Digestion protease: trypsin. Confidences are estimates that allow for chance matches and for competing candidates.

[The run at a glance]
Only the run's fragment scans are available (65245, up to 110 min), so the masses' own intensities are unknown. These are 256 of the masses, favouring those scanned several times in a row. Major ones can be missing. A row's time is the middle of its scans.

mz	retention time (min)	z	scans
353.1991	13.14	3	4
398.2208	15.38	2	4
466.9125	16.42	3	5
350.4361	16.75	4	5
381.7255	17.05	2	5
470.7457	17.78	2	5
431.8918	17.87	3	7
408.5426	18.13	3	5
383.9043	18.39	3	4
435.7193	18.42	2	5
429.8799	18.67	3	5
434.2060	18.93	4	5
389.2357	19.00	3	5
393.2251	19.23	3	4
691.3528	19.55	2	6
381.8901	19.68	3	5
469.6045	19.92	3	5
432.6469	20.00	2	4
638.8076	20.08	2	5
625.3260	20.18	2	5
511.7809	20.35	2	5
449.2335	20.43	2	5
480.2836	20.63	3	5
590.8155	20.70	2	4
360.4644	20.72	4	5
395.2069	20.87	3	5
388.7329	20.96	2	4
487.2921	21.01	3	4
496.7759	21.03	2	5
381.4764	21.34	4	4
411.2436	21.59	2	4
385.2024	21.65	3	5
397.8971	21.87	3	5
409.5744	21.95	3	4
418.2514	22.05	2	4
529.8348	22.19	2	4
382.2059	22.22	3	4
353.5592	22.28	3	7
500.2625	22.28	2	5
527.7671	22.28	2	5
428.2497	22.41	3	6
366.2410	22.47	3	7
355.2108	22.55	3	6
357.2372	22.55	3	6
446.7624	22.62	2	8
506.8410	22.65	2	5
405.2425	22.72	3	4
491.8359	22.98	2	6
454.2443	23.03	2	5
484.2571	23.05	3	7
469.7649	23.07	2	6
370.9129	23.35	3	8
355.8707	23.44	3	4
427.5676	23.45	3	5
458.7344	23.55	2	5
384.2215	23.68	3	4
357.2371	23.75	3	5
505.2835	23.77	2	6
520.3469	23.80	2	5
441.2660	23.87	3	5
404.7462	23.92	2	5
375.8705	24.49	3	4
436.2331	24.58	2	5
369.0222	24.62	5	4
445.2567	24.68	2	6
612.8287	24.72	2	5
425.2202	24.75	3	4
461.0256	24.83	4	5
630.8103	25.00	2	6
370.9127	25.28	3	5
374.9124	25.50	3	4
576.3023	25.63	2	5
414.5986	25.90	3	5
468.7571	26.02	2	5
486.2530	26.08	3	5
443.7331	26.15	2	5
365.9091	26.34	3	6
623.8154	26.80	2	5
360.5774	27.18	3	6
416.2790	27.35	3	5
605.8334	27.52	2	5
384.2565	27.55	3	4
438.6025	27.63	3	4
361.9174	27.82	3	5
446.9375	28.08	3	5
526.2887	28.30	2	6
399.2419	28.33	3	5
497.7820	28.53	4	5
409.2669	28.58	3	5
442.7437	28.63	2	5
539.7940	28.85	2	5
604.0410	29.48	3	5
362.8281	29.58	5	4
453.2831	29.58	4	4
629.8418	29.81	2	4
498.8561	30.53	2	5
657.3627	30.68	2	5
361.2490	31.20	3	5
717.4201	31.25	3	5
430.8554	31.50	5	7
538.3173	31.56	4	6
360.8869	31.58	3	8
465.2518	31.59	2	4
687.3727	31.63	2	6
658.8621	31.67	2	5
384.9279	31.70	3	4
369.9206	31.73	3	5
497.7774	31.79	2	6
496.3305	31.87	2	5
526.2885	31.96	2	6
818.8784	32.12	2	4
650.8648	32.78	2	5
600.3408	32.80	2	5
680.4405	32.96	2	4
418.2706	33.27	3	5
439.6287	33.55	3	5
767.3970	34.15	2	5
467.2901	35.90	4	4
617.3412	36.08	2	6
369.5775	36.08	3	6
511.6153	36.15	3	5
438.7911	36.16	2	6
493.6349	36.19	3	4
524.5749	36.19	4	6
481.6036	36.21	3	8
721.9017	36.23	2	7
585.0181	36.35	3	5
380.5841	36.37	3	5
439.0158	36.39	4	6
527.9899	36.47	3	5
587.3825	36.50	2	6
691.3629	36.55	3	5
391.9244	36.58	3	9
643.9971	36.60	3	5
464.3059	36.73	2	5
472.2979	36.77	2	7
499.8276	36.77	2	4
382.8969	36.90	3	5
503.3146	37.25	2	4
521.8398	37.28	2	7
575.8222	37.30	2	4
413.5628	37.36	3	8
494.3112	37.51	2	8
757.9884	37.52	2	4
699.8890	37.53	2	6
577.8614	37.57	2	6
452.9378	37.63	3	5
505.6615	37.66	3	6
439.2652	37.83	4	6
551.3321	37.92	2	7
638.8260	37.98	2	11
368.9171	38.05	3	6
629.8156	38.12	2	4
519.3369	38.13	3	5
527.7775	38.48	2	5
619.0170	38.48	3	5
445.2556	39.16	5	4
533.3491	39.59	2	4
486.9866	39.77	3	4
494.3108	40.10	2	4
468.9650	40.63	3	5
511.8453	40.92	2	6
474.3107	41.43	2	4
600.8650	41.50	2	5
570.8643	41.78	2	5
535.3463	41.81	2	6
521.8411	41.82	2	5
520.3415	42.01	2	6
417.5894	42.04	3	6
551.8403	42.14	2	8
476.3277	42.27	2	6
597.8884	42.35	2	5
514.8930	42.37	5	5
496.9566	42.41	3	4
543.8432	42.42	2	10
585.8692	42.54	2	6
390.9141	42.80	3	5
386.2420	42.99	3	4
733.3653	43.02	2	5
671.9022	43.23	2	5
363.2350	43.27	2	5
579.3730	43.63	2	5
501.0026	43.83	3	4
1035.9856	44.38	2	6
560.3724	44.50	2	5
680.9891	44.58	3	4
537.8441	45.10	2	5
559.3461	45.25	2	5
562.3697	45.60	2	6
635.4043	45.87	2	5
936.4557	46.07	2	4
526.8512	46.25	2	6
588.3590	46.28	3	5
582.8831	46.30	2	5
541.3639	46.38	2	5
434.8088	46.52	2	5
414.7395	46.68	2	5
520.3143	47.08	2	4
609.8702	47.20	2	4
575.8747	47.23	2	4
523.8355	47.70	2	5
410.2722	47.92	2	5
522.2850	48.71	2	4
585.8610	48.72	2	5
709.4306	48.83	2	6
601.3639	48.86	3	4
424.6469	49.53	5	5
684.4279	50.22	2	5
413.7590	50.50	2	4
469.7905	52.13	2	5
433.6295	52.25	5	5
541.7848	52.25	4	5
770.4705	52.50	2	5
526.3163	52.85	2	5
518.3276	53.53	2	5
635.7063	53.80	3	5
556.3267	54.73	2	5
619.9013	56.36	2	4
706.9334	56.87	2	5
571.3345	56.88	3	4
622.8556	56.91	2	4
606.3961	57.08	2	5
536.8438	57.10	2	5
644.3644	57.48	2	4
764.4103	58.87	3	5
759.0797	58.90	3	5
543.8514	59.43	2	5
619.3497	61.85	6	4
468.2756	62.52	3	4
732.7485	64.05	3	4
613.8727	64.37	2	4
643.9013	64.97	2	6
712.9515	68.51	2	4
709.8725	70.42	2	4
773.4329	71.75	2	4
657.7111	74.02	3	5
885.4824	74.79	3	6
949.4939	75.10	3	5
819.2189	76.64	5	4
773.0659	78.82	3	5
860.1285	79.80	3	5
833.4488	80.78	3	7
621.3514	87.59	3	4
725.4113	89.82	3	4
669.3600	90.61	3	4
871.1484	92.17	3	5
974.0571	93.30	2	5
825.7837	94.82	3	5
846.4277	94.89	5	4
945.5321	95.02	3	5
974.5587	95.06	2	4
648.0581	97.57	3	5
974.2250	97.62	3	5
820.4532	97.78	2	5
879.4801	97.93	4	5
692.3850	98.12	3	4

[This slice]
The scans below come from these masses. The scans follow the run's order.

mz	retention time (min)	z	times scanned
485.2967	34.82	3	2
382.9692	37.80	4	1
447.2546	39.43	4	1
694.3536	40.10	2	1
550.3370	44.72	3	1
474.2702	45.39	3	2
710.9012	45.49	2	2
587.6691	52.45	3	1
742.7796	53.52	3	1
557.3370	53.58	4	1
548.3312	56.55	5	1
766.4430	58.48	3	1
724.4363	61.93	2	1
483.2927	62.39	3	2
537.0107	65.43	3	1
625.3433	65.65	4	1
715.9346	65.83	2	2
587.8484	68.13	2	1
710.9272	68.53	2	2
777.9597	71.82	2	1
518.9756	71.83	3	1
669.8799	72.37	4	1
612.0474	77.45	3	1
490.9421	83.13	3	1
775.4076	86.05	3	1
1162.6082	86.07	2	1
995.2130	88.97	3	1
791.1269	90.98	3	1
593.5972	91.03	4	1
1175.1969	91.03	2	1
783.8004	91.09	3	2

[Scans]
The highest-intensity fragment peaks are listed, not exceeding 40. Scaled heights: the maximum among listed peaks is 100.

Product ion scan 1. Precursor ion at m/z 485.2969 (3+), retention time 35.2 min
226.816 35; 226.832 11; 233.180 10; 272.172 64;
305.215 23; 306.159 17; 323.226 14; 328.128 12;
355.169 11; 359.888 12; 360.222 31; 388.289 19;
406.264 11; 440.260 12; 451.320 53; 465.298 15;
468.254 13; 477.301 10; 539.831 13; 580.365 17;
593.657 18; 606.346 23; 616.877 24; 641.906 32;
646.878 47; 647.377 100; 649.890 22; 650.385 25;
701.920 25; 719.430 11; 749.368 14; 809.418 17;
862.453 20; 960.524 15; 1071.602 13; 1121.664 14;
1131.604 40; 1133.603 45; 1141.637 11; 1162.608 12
Candidate peptides: no confident match

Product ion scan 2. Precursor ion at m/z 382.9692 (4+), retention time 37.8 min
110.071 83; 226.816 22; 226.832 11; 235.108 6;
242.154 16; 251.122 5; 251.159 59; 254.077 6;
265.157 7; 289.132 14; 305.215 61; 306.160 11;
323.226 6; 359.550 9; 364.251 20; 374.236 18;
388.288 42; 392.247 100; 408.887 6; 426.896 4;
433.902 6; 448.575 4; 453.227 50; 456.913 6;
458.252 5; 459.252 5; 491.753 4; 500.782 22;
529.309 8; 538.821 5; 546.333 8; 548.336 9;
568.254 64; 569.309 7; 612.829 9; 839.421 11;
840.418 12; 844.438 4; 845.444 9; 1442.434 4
Candidate peptides: {"(tmtpro)-SHK(tmtpro)DFMR": "99%"}
Identified fragments:
| m/z | ion |
|---|---|
| 306.160 | y2 |
| 453.227 | y3 |
| 568.254 | y4 |
| 500.782 | y5^2 |
| 569.309 | y6^2 |
| 392.247 | b1 |
| 529.309 | b2 |
| 265.157 | b2^2 |
| 538.821 | b4^2 |
| 359.550 | b4^3 |
| 289.132 | y2-17 |
| 364.251 | a1 |
| 548.336 | internal K(tmtpro)D |
| 110.071 | H immonium |
| 305.215 | cleaved tag |

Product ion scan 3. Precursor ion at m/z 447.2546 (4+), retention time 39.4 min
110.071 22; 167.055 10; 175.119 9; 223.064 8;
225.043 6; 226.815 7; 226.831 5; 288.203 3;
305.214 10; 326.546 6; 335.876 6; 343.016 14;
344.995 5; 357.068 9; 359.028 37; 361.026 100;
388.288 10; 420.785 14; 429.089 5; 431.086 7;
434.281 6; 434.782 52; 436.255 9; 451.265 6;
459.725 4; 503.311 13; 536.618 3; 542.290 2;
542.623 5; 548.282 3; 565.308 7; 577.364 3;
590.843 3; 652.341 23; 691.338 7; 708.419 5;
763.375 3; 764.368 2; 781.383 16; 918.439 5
Candidate peptides: {"(tmtpro)-MK(tmtpro)HESNYLR": "99%"}
Identified fragments:
| m/z | ion |
|---|---|
| 175.119 | y1 |
| 288.203 | y2 |
| 451.265 | y3 |
| 565.308 | y4 |
| 652.341 | y5 |
| 781.383 | y6 |
| 918.439 | y7 |
| 459.725 | y7^2 |
| 436.255 | b1 |
| 434.782 | b2^2 |
| 503.311 | b3^2 |
| 335.876 | b3^3 |
| 548.282 | y4-17 |
| 763.375 | y6-18 |
| 110.071 | H immonium |
| 305.214 | cleaved tag |

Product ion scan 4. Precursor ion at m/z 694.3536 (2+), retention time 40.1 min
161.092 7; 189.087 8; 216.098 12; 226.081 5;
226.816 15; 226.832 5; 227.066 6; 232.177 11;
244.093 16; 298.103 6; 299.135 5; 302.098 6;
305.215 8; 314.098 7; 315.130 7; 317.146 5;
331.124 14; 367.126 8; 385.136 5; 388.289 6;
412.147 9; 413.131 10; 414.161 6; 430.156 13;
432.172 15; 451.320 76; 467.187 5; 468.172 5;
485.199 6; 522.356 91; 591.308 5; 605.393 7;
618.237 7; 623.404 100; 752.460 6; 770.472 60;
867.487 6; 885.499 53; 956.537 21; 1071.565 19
Candidate peptides: {"TSQDADFTAK(tmtpro)": "99%"}
Identified fragments:
| m/z | ion |
|---|---|
| 451.320 | y1 |
| 522.356 | y2 |
| 623.404 | y3 |
| 770.472 | y4 |
| 885.499 | y5 |
| 956.537 | y6 |
| 1071.565 | y7 |
| 189.087 | b2 |
| 317.146 | b3 |
| 432.172 | b4 |
| 618.237 | b6 |
| 605.393 | y3-18 |
| 752.460 | y4-18 |
| 867.487 | y5-18 |
| 591.308 | y8-18^2 |
| 299.135 | b3-18 |
| 414.161 | b4-18 |
| 485.199 | b5-18 |
| 161.092 | a2 |
| 216.098 | internal SQ |
| 244.093 | internal QD |
| 302.098 | internal DAD |
| 315.130 | internal QDA |
| 331.124 | internal SQD |
| 430.156 | internal QDAD |
| 305.215 | cleaved tag |

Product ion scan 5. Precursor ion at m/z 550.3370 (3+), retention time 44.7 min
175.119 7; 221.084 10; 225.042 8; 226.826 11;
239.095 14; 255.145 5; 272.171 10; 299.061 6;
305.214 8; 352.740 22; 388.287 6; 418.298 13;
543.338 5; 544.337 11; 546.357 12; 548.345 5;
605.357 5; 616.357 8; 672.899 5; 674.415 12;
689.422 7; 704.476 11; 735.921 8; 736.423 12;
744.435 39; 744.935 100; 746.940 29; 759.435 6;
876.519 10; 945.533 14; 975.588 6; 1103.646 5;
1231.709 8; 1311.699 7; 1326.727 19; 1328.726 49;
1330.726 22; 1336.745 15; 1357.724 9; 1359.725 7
Candidate peptides: {"(tmtpro)-LQQVGDK(tmtpro)PR": "99%"}
Identified fragments:
| m/z | ion |
|---|---|
| 175.119 | y1 |
| 272.171 | y2 |
| 704.476 | y3 |
| 352.740 | y3^2 |
| 876.519 | y5 |
| 975.588 | y6 |
| 1103.646 | y7 |
| 1231.709 | y8 |
| 616.357 | y8^2 |
| 418.298 | b1 |
| 546.357 | b2 |
| 674.415 | b3 |
| 945.533 | b6 |
| 689.422 | b7^2 |
| 255.145 | y2-17 |
| 544.337 | p-18^3 |
| 605.357 | internal GDK(tmtpro) |
| 305.214 | cleaved tag |

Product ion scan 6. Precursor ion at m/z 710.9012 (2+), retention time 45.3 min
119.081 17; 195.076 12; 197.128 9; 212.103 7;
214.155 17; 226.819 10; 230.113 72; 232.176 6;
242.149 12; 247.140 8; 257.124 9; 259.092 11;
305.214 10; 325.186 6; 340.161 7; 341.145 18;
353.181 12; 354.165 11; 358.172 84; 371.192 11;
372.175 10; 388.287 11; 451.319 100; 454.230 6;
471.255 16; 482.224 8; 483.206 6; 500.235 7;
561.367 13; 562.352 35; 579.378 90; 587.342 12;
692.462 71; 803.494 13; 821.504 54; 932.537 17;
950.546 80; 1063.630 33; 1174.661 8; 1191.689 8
Candidate peptides: {"TQQIEELQK(tmtpro)": "99%"}
Identified fragments:
| m/z | ion |
|---|---|
| 451.319 | y1 |
| 579.378 | y2 |
| 692.462 | y3 |
| 821.504 | y4 |
| 950.546 | y5 |
| 1063.630 | y6 |
| 1191.689 | y7 |
| 230.113 | b2 |
| 358.172 | b3 |
| 471.255 | b4 |
| 561.367 | y2-18 |
| 562.352 | y2-17 |
| 803.494 | y4-18 |
| 932.537 | y5-18 |
| 1174.661 | y7-17 |
| 587.342 | y7-18^2 |
| 212.103 | b2-18 |
| 340.161 | b3-18 |
| 341.145 | b3-17 |
| 454.230 | b4-17 |
| 214.155 | internal QI-28 |
| 242.149 | internal QI |
| 257.124 | internal QQ |
| 259.092 | internal EE |
| 353.181 | internal QIE-18 |
| 354.165 | internal IEE-18 |
| 371.192 | internal QIE |
| 372.175 | internal IEE |
| 500.235 | internal QIEE |
| 305.214 | cleaved tag |

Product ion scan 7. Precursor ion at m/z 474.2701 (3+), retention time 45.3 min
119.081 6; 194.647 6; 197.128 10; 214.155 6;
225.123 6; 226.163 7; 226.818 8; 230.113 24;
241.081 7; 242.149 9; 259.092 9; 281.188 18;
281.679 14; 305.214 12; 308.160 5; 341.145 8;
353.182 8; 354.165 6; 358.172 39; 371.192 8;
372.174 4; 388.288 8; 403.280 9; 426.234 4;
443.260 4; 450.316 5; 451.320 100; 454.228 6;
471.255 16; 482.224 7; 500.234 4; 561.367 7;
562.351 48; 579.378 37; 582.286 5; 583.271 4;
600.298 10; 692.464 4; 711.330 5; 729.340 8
Same neutral mass as scan 6, in a different charge state and at about the same time. The peaks in common include that scan's b2, b3, b4, y1, y2 and y3.
Candidate peptides: {"TQQIEELQK(tmtpro)": "99%"}
Identified fragments:
| m/z | ion |
|---|---|
| 451.320 | y1 |
| 226.163 | y1^2 |
| 579.378 | y2 |
| 692.464 | y3 |
| 230.113 | b2 |
| 358.172 | b3 |
| 471.255 | b4 |
| 600.298 | b5 |
| 729.340 | b6 |
| 561.367 | y2-18 |
| 562.351 | y2-17 |
| 281.679 | y2-17^2 |
| 341.145 | b3-17 |
| 454.228 | b4-17 |
| 582.286 | b5-18 |
| 583.271 | b5-17 |
| 711.330 | b6-18 |
| 443.260 | a4 |
| 214.155 | internal QI-28 |
| 241.081 | internal EE-18 |
| 242.149 | internal QI |
| 259.092 | internal EE |
| 353.182 | internal QIE-18 |
| 354.165 | internal IEE-18 |
| 371.192 | internal QIE |
| 372.174 | internal IEE |
| 500.234 | internal QIEE |
| 305.214 | cleaved tag |

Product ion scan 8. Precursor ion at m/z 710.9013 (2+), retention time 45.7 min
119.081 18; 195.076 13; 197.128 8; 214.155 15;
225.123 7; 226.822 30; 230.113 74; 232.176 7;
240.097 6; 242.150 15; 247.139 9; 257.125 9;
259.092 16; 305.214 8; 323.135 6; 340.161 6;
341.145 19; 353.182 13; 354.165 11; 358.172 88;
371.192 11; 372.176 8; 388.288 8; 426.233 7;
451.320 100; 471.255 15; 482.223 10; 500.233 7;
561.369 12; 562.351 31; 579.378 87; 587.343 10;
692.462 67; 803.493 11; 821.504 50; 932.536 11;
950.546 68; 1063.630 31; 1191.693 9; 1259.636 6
The same precursor as scan 6 and at about the same time. Shared peaks include that scan's b4, y1, y2, y3, y4, y5, y6 and y7.
Candidate peptides: {"TQQIEELQK(tmtpro)": "99%"}
Identified fragments:
| m/z | ion |
|---|---|
| 451.320 | y1 |
| 579.378 | y2 |
| 692.462 | y3 |
| 821.504 | y4 |
| 950.546 | y5 |
| 1063.630 | y6 |
| 1191.693 | y7 |
| 230.113 | b2 |
| 358.172 | b3 |
| 471.255 | b4 |
| 561.369 | y2-18 |
| 562.351 | y2-17 |
| 803.493 | y4-18 |
| 932.536 | y5-18 |
| 587.343 | y7-18^2 |
| 340.161 | b3-18 |
| 341.145 | b3-17 |
| 214.155 | internal QI-28 |
| 242.150 | internal QI |
| 257.125 | internal QQ |
| 259.092 | internal EE |
| 353.182 | internal QIE-18 |
| 354.165 | internal IEE-18 |
| 371.192 | internal QIE |
| 372.176 | internal IEE |
| 500.233 | internal QIEE |
| 305.214 | cleaved tag |

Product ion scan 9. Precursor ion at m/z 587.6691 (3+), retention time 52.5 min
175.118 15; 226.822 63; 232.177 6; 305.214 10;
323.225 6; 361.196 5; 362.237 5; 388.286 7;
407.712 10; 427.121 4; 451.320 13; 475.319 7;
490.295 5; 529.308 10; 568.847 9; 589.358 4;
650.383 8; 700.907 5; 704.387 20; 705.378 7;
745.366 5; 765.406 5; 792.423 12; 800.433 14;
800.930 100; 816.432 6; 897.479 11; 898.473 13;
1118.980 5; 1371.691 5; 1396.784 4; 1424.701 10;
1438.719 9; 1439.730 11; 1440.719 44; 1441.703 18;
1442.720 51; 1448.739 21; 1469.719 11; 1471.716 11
Candidate peptides: {"(tmtpro)-GQVDK(tmtpro)YTWR": "90%"}
Identified fragments:
| m/z | ion |
|---|---|
| 175.118 | y1 |
| 361.196 | y2 |
| 529.308 | y5^2 |
| 362.237 | b1 |
| 490.295 | b2 |
| 589.358 | b3 |
| 704.387 | b4 |
| 568.847 | b5^2 |
| 650.383 | b6^2 |
| 700.907 | b7^2 |
| 305.214 | cleaved tag |

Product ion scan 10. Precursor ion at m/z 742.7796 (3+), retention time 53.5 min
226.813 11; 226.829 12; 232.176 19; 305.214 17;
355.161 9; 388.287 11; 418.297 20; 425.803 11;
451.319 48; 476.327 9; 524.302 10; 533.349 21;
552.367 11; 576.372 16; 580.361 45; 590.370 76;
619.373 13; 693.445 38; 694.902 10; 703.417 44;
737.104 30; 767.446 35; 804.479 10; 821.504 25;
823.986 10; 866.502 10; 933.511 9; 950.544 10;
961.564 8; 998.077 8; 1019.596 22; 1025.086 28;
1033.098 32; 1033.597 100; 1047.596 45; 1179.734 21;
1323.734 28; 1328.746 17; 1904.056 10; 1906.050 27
Candidate peptides: {"(tmtpro)-LK(tmtpro)TNNPEQLEK(tmtpro)": "99%"}
Identified fragments:
| m/z | ion |
|---|---|
| 451.319 | y1 |
| 580.361 | y2 |
| 693.445 | y3 |
| 821.504 | y4 |
| 950.544 | y5 |
| 1047.596 | y6 |
| 524.302 | y6^2 |
| 418.297 | b1 |
| 425.803 | b2^2 |
| 476.327 | b3^2 |
| 533.349 | b4^2 |
| 1179.734 | b5 |
| 590.370 | b5^2 |
| 703.417 | b7^2 |
| 767.446 | b8^2 |
| 823.986 | b9^2 |
| 804.479 | y4-17 |
| 933.511 | y5-17 |
| 694.902 | b7-17^2 |
| 737.104 | p-17^3 |
| 355.161 | internal PEQ |
| 305.214 | cleaved tag |

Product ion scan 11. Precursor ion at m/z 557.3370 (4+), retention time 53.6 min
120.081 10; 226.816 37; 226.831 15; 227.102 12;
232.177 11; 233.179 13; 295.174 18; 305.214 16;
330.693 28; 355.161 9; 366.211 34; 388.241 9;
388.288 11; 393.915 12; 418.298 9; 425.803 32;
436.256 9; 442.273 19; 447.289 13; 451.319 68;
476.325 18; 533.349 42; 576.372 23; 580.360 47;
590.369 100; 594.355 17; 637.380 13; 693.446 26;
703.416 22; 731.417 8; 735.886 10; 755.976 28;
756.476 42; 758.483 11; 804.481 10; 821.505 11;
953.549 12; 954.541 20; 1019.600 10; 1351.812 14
The same neutral mass as scan 10, in a different charge state and at about the same time. Recurring here: scan 10's b3^2, b4^2, b5^2, b7^2, y1, y2, y3 and y4.
Candidate peptides: {"(tmtpro)-LK(tmtpro)TNNPEQLEK(tmtpro)": "99%"}
Identified fragments:
| m/z | ion |
|---|---|
| 451.319 | y1 |
| 580.360 | y2 |
| 693.446 | y3 |
| 821.505 | y4 |
| 418.298 | b1 |
| 425.803 | b2^2 |
| 476.325 | b3^2 |
| 533.349 | b4^2 |
| 590.369 | b5^2 |
| 703.416 | b7^2 |
| 804.481 | y4-17 |
| 227.102 | internal PE |
| 355.161 | internal PEQ |
| 305.214 | cleaved tag |

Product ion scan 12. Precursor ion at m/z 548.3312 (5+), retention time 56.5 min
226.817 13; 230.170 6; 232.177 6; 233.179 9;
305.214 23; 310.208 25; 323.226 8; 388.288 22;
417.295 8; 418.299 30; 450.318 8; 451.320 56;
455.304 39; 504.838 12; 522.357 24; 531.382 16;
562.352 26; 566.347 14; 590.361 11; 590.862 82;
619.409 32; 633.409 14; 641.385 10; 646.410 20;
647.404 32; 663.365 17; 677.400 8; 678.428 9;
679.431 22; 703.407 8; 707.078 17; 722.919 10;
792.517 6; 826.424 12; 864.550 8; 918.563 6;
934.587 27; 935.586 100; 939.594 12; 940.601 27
Candidate peptides: {"(tmtpro)-ATK(tmtpro)VDGIYDK(tmtpro)DPAK(tmtpro)": "99%"}
Identified fragments:
| m/z | ion |
|---|---|
| 451.320 | y1 |
| 522.357 | y2 |
| 619.409 | y3 |
| 310.208 | y3^2 |
| 641.385 | y6^2 |
| 722.919 | y7^2 |
| 455.304 | b3^2 |
| 504.838 | b4^2 |
| 562.352 | b5^2 |
| 590.862 | b6^2 |
| 647.404 | b7^2 |
| 707.078 | b11^3 |
| 663.365 | internal DK(tmtpro)D |
| 826.424 | internal YDK(tmtpro)D |
| 305.214 | cleaved tag |

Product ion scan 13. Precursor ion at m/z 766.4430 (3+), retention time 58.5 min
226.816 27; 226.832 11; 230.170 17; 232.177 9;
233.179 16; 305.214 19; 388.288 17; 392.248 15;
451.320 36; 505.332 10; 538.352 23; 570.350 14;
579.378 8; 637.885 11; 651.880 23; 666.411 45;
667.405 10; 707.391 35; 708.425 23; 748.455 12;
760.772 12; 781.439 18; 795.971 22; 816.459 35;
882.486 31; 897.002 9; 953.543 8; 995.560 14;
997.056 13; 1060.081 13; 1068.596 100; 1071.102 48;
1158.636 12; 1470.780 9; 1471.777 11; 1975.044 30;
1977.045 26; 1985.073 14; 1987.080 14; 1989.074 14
Candidate peptides: {"(tmtpro)-SLSDK(tmtpro)YLTDSQK(tmtpro)": "99%"}
Identified fragments:
| m/z | ion |
|---|---|
| 451.320 | y1 |
| 579.378 | y2 |
| 666.411 | y3 |
| 781.439 | y4 |
| 882.486 | y5 |
| 1158.636 | y7 |
| 795.971 | y8^2 |
| 897.002 | y10^2 |
| 953.543 | y11^2 |
| 392.248 | b1 |
| 505.332 | b2 |
| 707.391 | b4 |
| 570.350 | b5^2 |
| 651.880 | b6^2 |
| 708.425 | b7^2 |
| 816.459 | b9^2 |
| 760.772 | p-17^3 |
| 748.455 | internal LSDK(tmtpro) |
| 305.214 | cleaved tag |

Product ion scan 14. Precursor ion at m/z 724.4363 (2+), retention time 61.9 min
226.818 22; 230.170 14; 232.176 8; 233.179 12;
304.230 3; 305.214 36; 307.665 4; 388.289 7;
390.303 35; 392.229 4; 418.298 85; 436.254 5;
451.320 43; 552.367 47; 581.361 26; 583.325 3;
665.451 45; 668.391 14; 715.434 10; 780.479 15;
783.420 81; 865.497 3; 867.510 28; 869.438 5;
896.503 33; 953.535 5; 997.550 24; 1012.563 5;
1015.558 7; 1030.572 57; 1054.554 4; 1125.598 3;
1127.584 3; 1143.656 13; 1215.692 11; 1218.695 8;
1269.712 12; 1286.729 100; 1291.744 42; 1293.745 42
Candidate peptides: {"(tmtpro)-IYSDITK(tmtpro)": "99%"}
Identified fragments:
| m/z | ion |
|---|---|
| 451.320 | y1 |
| 552.367 | y2 |
| 665.451 | y3 |
| 780.479 | y4 |
| 867.510 | y5 |
| 1030.572 | y6 |
| 418.298 | b1 |
| 581.361 | b2 |
| 668.391 | b3 |
| 783.420 | b4 |
| 896.503 | b5 |
| 997.550 | b6 |
| 1012.563 | y6-18 |
| 390.303 | a1 |
| 715.434 | p-18^2 |
| 305.214 | cleaved tag |

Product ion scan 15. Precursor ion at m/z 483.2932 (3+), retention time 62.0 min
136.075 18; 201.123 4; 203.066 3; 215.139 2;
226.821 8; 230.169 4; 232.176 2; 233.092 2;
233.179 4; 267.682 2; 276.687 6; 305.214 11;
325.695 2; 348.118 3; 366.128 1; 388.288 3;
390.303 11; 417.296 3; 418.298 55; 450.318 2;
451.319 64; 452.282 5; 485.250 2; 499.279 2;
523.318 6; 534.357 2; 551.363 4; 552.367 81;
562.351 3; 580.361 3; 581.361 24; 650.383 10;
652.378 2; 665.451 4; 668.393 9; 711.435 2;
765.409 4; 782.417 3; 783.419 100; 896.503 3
The same neutral mass as scan 14, at another charge and at about the same time. The peaks in common include scan 14's b1, b2, b3, b4, b5, y1, y2 and y3.
Candidate peptides: {"(tmtpro)-IYSDITK(tmtpro)": "99%"}
Identified fragments:
| m/z | ion |
|---|---|
| 451.319 | y1 |
| 552.367 | y2 |
| 276.687 | y2^2 |
| 665.451 | y3 |
| 418.298 | b1 |
| 581.361 | b2 |
| 668.393 | b3 |
| 783.419 | b4 |
| 896.503 | b5 |
| 534.357 | y2-18 |
| 267.682 | y2-18^2 |
| 650.383 | b3-18 |
| 765.409 | b4-18 |
| 390.303 | a1 |
| 203.066 | internal SD |
| 215.139 | internal IT |
| 348.118 | internal YSD-18 |
| 366.128 | internal YSD |
| 136.075 | Y immonium |
| 305.214 | cleaved tag |

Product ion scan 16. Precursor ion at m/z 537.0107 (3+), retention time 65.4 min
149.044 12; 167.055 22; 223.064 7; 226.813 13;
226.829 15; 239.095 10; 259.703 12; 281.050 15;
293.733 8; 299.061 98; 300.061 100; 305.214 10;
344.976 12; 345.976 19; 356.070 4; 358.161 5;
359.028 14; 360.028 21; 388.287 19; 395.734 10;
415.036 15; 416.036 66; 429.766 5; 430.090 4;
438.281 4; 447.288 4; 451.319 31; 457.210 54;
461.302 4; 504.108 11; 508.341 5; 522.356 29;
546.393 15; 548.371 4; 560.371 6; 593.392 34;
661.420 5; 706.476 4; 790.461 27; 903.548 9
Candidate peptides: {"K(tmtpro)LEDLLAAK(tmtpro)": "90%"}
Identified fragments:
| m/z | ion |
|---|---|
| 451.319 | y1 |
| 522.356 | y2 |
| 593.392 | y3 |
| 706.476 | y4 |
| 546.393 | b2 |
| 790.461 | b4 |
| 395.734 | b4^2 |
| 903.548 | b5 |
| 358.161 | internal LED |
| 305.214 | cleaved tag |

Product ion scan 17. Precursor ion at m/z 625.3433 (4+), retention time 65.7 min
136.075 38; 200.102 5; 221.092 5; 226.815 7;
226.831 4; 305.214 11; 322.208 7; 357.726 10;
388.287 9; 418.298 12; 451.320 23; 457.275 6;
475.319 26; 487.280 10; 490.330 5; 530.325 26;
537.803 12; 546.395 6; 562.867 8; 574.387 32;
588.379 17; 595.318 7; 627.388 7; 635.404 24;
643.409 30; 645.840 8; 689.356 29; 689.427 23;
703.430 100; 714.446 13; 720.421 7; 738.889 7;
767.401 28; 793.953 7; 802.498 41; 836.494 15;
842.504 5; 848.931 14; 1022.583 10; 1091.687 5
Candidate peptides: {"(tmtpro)-IGVEVYGVSTDTHFTHK(tmtpro)": "65%", "(tmtpro)-LGVEVYGVSTDTHFTHK(tmtpro)": "35%"}
Identified fragments for the first candidate:
| m/z | ion |
|---|---|
| 451.320 | y1 |
| 588.379 | y2 |
| 689.427 | y3 |
| 836.494 | y4 |
| 487.280 | y5^2 |
| 537.803 | y6^2 |
| 595.318 | y7^2 |
| 645.840 | y8^2 |
| 689.356 | y9^2 |
| 738.889 | y10^2 |
| 767.401 | y11^2 |
| 848.931 | y12^2 |
| 418.298 | b1 |
| 475.319 | b2 |
| 574.387 | b3 |
| 703.430 | b4 |
| 802.498 | b5 |
| 1022.583 | b7 |
| 546.395 | a3 |
| 221.092 | internal YG |
| 136.075 | Y immonium |
| 305.214 | cleaved tag |
Probable co-eluting peptide: (tmtpro)-GPAIAQAFDAEGK(tmtpro)PSK(tmtpro), 4+, precursor 625.61. Ions: b3 530.325, y3 635.404, b4 643.409, b5 714.446, b6 842.504

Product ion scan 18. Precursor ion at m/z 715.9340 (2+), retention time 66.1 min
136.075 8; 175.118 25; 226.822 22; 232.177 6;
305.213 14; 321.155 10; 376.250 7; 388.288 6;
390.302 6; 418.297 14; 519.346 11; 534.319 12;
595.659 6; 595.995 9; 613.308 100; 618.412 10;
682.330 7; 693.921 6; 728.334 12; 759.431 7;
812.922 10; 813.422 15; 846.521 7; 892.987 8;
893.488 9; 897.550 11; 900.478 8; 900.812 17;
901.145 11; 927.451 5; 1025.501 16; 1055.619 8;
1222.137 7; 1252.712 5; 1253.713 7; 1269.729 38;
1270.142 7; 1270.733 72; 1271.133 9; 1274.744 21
Candidate peptides: {"(tmtpro)-AGTPQITILGR": "90%"}
Identified fragments:
| m/z | ion |
|---|---|
| 175.118 | y1 |
| 897.550 | y8 |
| 1055.619 | y10 |
| 376.250 | b1 |
| 534.319 | b3 |
| 759.431 | b5 |
| 305.213 | cleaved tag |

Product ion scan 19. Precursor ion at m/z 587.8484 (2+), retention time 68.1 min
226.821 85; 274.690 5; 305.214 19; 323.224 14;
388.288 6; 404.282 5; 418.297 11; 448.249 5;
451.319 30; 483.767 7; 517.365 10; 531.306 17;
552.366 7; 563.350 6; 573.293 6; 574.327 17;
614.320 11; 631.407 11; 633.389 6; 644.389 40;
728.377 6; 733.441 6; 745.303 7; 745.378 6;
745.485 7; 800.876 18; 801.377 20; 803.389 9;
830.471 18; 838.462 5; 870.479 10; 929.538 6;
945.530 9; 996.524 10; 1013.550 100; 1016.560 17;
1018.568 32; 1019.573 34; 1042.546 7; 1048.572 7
Candidate peptides: unknown

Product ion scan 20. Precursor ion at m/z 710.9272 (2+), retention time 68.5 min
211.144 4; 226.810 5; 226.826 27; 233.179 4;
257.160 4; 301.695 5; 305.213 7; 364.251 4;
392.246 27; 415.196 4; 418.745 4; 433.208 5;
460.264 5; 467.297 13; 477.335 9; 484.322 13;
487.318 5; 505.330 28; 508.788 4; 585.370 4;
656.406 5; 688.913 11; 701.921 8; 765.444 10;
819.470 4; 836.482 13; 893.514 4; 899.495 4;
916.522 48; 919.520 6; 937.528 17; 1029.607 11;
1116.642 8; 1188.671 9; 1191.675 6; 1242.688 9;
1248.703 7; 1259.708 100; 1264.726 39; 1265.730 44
Candidate peptides: {"(tmtpro)-SLPYATPLVR": "99%"}
Identified fragments:
| m/z | ion |
|---|---|
| 484.322 | y4 |
| 585.370 | y5 |
| 656.406 | y6 |
| 819.470 | y7 |
| 916.522 | y8 |
| 1029.607 | y9 |
| 392.246 | b1 |
| 505.330 | b2 |
| 765.444 | b4 |
| 836.482 | b5 |
| 937.528 | b6 |
| 257.160 | y2-17 |
| 467.297 | y4-17 |
| 899.495 | y8-17 |
| 487.318 | b2-18 |
| 919.520 | b6-18 |
| 364.251 | a1 |
| 477.335 | a2 |
| 701.921 | p-18^2 |
| 211.144 | internal LP |
| 433.208 | internal PYAT |
| 305.213 | cleaved tag |

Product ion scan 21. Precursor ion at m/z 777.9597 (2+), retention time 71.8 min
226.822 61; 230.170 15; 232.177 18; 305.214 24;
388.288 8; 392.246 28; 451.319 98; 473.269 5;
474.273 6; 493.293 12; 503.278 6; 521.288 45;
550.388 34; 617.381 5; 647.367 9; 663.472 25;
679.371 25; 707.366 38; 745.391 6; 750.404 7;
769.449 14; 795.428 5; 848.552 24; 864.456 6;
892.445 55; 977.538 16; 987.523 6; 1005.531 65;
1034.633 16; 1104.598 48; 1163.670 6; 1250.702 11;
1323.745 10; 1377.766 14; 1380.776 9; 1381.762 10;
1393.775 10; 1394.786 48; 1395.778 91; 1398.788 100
Candidate peptides: {"(tmtpro)-SEWANLVK(tmtpro)": "99%"}
Identified fragments:
| m/z | ion |
|---|---|
| 451.319 | y1 |
| 550.388 | y2 |
| 663.472 | y3 |
| 848.552 | y5 |
| 1034.633 | y6 |
| 1163.670 | y7 |
| 392.246 | b1 |
| 521.288 | b2 |
| 707.366 | b3 |
| 892.445 | b5 |
| 1005.531 | b6 |
| 1104.598 | b7 |
| 503.278 | b2-18 |
| 987.523 | b6-18 |
| 493.293 | a2 |
| 679.371 | a3 |
| 864.456 | a5 |
| 977.538 | a6 |
| 769.449 | p-17^2 |
| 305.214 | cleaved tag |

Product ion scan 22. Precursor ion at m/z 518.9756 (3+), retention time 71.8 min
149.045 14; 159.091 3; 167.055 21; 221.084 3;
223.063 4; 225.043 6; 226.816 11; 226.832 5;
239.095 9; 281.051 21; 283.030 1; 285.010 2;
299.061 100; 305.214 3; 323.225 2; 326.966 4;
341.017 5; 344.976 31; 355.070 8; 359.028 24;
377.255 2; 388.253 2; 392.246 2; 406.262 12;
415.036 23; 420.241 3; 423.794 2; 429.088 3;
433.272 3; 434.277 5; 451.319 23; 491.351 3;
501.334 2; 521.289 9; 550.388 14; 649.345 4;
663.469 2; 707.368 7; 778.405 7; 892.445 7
Same neutral mass as scan 21, at another charge and at about the same time. The peaks in common include scan 21's b1, b2, b3, b5, y1, y2 and y3.
Candidate peptides: {"(tmtpro)-SEWANLVK(tmtpro)": "99%"}
Identified fragments:
| m/z | ion |
|---|---|
| 451.319 | y1 |
| 550.388 | y2 |
| 663.469 | y3 |
| 392.246 | b1 |
| 521.289 | b2 |
| 707.368 | b3 |
| 778.405 | b4 |
| 892.445 | b5 |
| 159.091 | W immonium |
| 305.214 | cleaved tag |

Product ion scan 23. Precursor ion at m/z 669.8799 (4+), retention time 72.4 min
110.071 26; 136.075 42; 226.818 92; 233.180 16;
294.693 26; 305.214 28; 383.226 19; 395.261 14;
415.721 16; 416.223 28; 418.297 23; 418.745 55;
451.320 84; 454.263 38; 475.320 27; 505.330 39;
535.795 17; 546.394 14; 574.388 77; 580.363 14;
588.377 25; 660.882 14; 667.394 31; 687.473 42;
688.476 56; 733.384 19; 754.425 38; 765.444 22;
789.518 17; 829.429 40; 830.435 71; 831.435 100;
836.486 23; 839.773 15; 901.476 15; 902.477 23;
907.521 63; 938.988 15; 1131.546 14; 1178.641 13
Candidate peptides: unidentified

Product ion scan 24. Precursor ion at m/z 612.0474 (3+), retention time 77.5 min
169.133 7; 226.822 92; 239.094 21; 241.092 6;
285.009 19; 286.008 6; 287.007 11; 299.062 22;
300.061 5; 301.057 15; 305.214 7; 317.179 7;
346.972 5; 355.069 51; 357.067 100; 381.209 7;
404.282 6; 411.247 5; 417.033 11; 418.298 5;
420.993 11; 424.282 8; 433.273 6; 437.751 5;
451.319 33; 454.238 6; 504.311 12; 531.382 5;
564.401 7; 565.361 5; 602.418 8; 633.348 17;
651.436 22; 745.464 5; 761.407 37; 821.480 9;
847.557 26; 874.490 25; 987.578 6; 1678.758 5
Candidate peptides: {"(tmtpro)-QAEQLLPVSIK(tmtpro)": "99%"}
Identified fragments:
| m/z | ion |
|---|---|
| 451.319 | y1 |
| 564.401 | y2 |
| 651.436 | y3 |
| 847.557 | y5 |
| 424.282 | y5^2 |
| 433.273 | b1 |
| 504.311 | b2 |
| 633.348 | b3 |
| 761.407 | b4 |
| 874.490 | b5 |
| 987.578 | b6 |
| 305.214 | cleaved tag |

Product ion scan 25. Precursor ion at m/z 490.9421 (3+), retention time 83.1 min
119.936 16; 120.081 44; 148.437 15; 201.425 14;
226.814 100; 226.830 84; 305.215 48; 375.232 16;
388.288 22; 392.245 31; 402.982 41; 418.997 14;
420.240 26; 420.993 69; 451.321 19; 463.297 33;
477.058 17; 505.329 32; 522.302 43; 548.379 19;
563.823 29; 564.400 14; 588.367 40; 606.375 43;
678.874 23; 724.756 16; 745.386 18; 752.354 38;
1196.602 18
Candidate peptides: {"(tmtpro)-SLTLDDFLSR": "99%"}
Identified fragments:
| m/z | ion |
|---|---|
| 375.232 | y3 |
| 522.302 | y4 |
| 752.354 | y6 |
| 392.245 | b1 |
| 505.329 | b2 |
| 606.375 | b3 |
| 588.367 | b3-18 |
| 120.081 | F immonium |
| 305.215 | cleaved tag |

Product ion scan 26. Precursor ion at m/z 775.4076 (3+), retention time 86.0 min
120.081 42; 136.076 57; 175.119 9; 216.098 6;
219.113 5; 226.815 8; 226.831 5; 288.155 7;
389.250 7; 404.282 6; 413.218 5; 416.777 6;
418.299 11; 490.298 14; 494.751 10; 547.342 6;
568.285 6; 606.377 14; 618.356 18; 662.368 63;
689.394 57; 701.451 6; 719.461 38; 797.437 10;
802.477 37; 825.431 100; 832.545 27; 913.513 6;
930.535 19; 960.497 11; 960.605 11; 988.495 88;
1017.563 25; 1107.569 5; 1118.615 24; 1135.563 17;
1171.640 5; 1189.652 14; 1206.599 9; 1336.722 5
Candidate peptides: {"(tmtpro)-IEDYYFATSQLAQTTLR": "99%"}
Identified fragments:
| m/z | ion |
|---|---|
| 175.119 | y1 |
| 389.250 | y3 |
| 490.298 | y4 |
| 618.356 | y5 |
| 689.394 | y6 |
| 802.477 | y7 |
| 930.535 | y8 |
| 1017.563 | y9 |
| 1118.615 | y10 |
| 1189.652 | y11 |
| 1336.722 | y12 |
| 418.299 | b1 |
| 547.342 | b2 |
| 662.368 | b3 |
| 825.431 | b4 |
| 988.495 | b5 |
| 1135.563 | b6 |
| 1206.599 | b7 |
| 913.513 | y8-17 |
| 1171.640 | y11-18 |
| 797.437 | a4 |
| 960.497 | a5 |
| 1107.569 | a6 |
| 216.098 | internal SQ |
| 219.113 | internal FA |
| 120.081 | F immonium |
| 136.076 | Y immonium |

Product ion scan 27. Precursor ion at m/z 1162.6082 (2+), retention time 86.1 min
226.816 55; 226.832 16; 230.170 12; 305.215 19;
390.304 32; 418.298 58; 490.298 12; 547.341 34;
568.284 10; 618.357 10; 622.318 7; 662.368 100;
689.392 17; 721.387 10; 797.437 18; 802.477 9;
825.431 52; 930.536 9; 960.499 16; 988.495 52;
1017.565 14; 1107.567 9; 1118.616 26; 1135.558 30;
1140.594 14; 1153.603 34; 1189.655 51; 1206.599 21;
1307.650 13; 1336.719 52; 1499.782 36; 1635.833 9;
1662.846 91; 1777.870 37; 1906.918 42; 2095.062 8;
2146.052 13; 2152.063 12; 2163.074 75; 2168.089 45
Same neutral mass as scan 26, at another charge and at about the same time. Recurring here: scan 26's y5, y6, y7, y8, y9, y10, y11 and y12.
Candidate peptides: {"(tmtpro)-IEDYYFATSQLAQTTLR": "99%"}
Identified fragments:
| m/z | ion |
|---|---|
| 490.298 | y4 |
| 618.357 | y5 |
| 689.392 | y6 |
| 802.477 | y7 |
| 930.536 | y8 |
| 1017.565 | y9 |
| 1118.616 | y10 |
| 1189.655 | y11 |
| 1336.719 | y12 |
| 1499.782 | y13 |
| 1662.846 | y14 |
| 1777.870 | y15 |
| 1906.918 | y16 |
| 418.298 | b1 |
| 547.341 | b2 |
| 662.368 | b3 |
| 825.431 | b4 |
| 988.495 | b5 |
| 1135.558 | b6 |
| 1206.599 | b7 |
| 1307.650 | b8 |
| 1635.833 | b11 |
| 390.304 | a1 |
| 797.437 | a4 |
| 960.499 | a5 |
| 1107.567 | a6 |
| 1153.603 | p-18^2 |
| 305.215 | cleaved tag |

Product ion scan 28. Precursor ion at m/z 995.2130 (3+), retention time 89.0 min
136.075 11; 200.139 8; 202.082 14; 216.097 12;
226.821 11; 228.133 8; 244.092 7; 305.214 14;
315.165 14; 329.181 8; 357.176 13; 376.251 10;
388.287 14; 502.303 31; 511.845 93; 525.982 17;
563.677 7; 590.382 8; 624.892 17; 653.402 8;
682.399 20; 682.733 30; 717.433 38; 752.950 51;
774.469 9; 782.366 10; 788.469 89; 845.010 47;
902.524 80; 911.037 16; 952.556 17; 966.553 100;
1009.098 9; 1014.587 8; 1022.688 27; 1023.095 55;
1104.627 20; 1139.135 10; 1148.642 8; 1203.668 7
Candidate peptides: {"(tmtpro)-ATLK(tmtpro)PEGQAALDQLYSQLSNLD": "99%"}
Identified fragments:
| m/z | ion |
|---|---|
| 376.251 | b1 |
| 590.382 | b3 |
| 1022.688 | b4 |
| 511.845 | b4^2 |
| 624.892 | b6^2 |
| 653.402 | b7^2 |
| 717.433 | b8^2 |
| 752.950 | b9^2 |
| 788.469 | b10^2 |
| 845.010 | b11^2 |
| 902.524 | b12^2 |
| 966.553 | b13^2 |
| 1023.095 | b14^2 |
| 1104.627 | b15^2 |
| 1014.587 | b14-17^2 |
| 1139.135 | b16-18^2 |
| 1203.668 | b17-17^2 |
| 200.139 | internal NL-28 |
| 202.082 | internal SN |
| 216.097 | internal SQ |
| 228.133 | internal NL |
| 244.092 | internal DQ |
| 315.165 | internal LSN |
| 329.181 | internal SQL |
| 357.176 | internal LDQ |
| 136.075 | Y immonium |
| 305.214 | cleaved tag |

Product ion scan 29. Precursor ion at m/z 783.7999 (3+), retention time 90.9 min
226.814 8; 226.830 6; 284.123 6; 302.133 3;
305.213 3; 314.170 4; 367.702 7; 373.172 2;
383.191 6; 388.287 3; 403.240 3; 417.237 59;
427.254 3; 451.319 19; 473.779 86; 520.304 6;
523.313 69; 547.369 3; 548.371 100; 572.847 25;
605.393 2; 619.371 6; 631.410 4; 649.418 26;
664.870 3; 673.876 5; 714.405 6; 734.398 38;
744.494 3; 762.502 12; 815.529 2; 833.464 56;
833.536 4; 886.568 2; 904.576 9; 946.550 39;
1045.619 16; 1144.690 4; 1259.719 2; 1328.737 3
Candidate peptides: {"(tmtpro)-SGAVDVIVVDSVAALTPK(tmtpro)": "99%"}
Identified fragments:
| m/z | ion |
|---|---|
| 451.319 | y1 |
| 548.371 | y2 |
| 649.418 | y3 |
| 762.502 | y4 |
| 833.536 | y5 |
| 904.576 | y6 |
| 520.304 | b3 |
| 619.371 | b4 |
| 734.398 | b5 |
| 833.464 | b6 |
| 946.550 | b7 |
| 1045.619 | b8 |
| 1144.690 | b9 |
| 1259.719 | b10 |
| 631.410 | y3-18 |
| 744.494 | y4-18 |
| 815.529 | y5-18 |
| 886.568 | y6-18 |
| 1328.737 | b11-18 |
| 284.123 | internal VDS-18 |
| 302.133 | internal VDS |
| 314.170 | internal VDV |
| 373.172 | internal DSVA |
| 427.254 | internal VDVI |
| 305.213 | cleaved tag |

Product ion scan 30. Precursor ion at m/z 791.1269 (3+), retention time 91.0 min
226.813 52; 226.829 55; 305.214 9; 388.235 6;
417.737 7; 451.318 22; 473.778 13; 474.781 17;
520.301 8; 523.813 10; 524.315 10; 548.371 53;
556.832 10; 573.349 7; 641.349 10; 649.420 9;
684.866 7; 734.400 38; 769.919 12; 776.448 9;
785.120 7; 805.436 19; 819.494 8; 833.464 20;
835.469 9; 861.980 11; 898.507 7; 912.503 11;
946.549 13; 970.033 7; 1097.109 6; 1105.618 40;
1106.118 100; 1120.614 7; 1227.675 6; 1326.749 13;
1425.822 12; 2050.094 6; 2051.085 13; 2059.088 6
Against scan 29, this peptide measures about 21.98 Da heavier. Recurring here: that scan's b3, b5, b6, b7, y1, y2 and y3.
Candidate peptides: {"(tmtpro)-SGAVDVIVVDSVAALTPK(tmtpro) with a sodium ion in place of a proton (+21.982 Da); the site is not settled": "90%"}
Identified fragments:
| m/z | ion |
|---|---|
| 451.318 | y1 |
| 548.371 | y2 |
| 649.420 | y3 |
| 1227.675 | y9 |
| 1326.749 | y10 |
| 1425.822 | y11 |
| 819.494 | y13^2 |
| 520.301 | b3 |
| 734.400 | b5 |
| 833.464 | b6 |
| 946.549 | b7 |
| 785.120 | p-18^3 |
| 305.214 | cleaved tag |

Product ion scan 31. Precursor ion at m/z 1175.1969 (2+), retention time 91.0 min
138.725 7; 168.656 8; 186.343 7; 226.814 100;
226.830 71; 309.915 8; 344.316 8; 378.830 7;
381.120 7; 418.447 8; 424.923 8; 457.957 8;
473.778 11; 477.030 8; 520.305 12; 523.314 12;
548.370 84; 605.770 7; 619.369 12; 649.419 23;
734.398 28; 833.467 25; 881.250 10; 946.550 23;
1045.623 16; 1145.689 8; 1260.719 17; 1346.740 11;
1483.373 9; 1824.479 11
Same neutral mass as scan 29, at another charge and at about the same time. Shared peaks include scan 29's b3, b4, b5, b6, b7, b8, y2 and y3.
Candidate peptides: {"(tmtpro)-SGAVDVIVVDSVAALTPK(tmtpro)": "99%"}
Identified fragments:
| m/z | ion |
|---|---|
| 548.370 | y2 |
| 649.419 | y3 |
| 520.305 | b3 |
| 619.369 | b4 |
| 734.398 | b5 |
| 833.467 | b6 |
| 946.550 | b7 |
| 1045.623 | b8 |
| 1346.740 | b11 |

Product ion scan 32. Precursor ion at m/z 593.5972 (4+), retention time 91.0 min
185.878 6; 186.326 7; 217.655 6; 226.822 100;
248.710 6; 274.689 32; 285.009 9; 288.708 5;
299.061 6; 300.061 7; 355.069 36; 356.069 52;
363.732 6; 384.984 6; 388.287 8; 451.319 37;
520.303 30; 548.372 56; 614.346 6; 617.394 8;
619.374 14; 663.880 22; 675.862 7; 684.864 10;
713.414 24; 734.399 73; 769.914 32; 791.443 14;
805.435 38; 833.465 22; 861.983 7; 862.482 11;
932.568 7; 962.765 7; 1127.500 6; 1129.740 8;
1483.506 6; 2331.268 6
The same neutral mass as scan 30, at another charge and at about the same time. The peaks in common include that scan's b3, b5, b6, y1 and y2.
Candidate peptides: {"(tmtpro)-SGAVDVIVVDSVAALTPK(tmtpro) and a sodium ion in place of a proton (+21.982 Da), position not fixed by the fragments": "90%"}
Identified fragments:
| m/z | ion |
|---|---|
| 451.319 | y1 |
| 548.372 | y2 |
| 274.689 | y2^2 |
| 614.346 | y9^2 |
| 663.880 | y10^2 |
| 713.414 | y11^2 |
| 520.303 | b3 |
| 619.374 | b4 |
| 734.399 | b5 |
| 833.465 | b6 |

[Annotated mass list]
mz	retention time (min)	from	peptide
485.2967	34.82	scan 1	unlabelled
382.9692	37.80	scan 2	(tmtpro)-SHK(tmtpro)DFMR
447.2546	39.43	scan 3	(tmtpro)-MK(tmtpro)HESNYLR
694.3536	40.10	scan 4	TSQDADFTAK(tmtpro)
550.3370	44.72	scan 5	(tmtpro)-LQQVGDK(tmtpro)PR
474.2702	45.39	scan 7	TQQIEELQK(tmtpro)
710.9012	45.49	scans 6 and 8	TQQIEELQK(tmtpro)
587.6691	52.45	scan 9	(tmtpro)-GQVDK(tmtpro)YTWR
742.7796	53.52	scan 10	(tmtpro)-LK(tmtpro)TNNPEQLEK(tmtpro)
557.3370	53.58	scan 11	(tmtpro)-LK(tmtpro)TNNPEQLEK(tmtpro)
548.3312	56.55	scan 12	(tmtpro)-ATK(tmtpro)VDGIYDK(tmtpro)DPAK(tmtpro)
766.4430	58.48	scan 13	(tmtpro)-SLSDK(tmtpro)YLTDSQK(tmtpro)
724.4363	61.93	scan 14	(tmtpro)-IYSDITK(tmtpro)
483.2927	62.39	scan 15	(tmtpro)-IYSDITK(tmtpro)
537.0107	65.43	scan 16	K(tmtpro)LEDLLAAK(tmtpro)
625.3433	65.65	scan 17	(tmtpro)-IGVEVYGVSTDTHFTHK(tmtpro) (I or L uncertain)
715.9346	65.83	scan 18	(tmtpro)-AGTPQITILGR
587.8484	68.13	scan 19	unlabelled
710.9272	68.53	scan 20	(tmtpro)-SLPYATPLVR
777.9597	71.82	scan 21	(tmtpro)-SEWANLVK(tmtpro)
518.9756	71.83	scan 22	(tmtpro)-SEWANLVK(tmtpro)
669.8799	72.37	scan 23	unlabelled
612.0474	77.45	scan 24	(tmtpro)-QAEQLLPVSIK(tmtpro)
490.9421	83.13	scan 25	(tmtpro)-SLTLDDFLSR
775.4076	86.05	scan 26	(tmtpro)-IEDYYFATSQLAQTTLR
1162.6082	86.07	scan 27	(tmtpro)-IEDYYFATSQLAQTTLR
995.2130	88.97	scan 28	(tmtpro)-ATLK(tmtpro)PEGQAALDQLYSQLSNLD
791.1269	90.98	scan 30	(tmtpro)-SGAVDVIVVDSVAALTPK(tmtpro) and a sodium ion in place of a proton (+21.982 Da), position not fixed by the fragments
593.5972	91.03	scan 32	(tmtpro)-SGAVDVIVVDSVAALTPK(tmtpro) + a sodium ion in place of a proton (+21.982 Da) (site open)
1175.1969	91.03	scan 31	(tmtpro)-SGAVDVIVVDSVAALTPK(tmtpro)
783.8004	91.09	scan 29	(tmtpro)-SGAVDVIVVDSVAALTPK(tmtpro)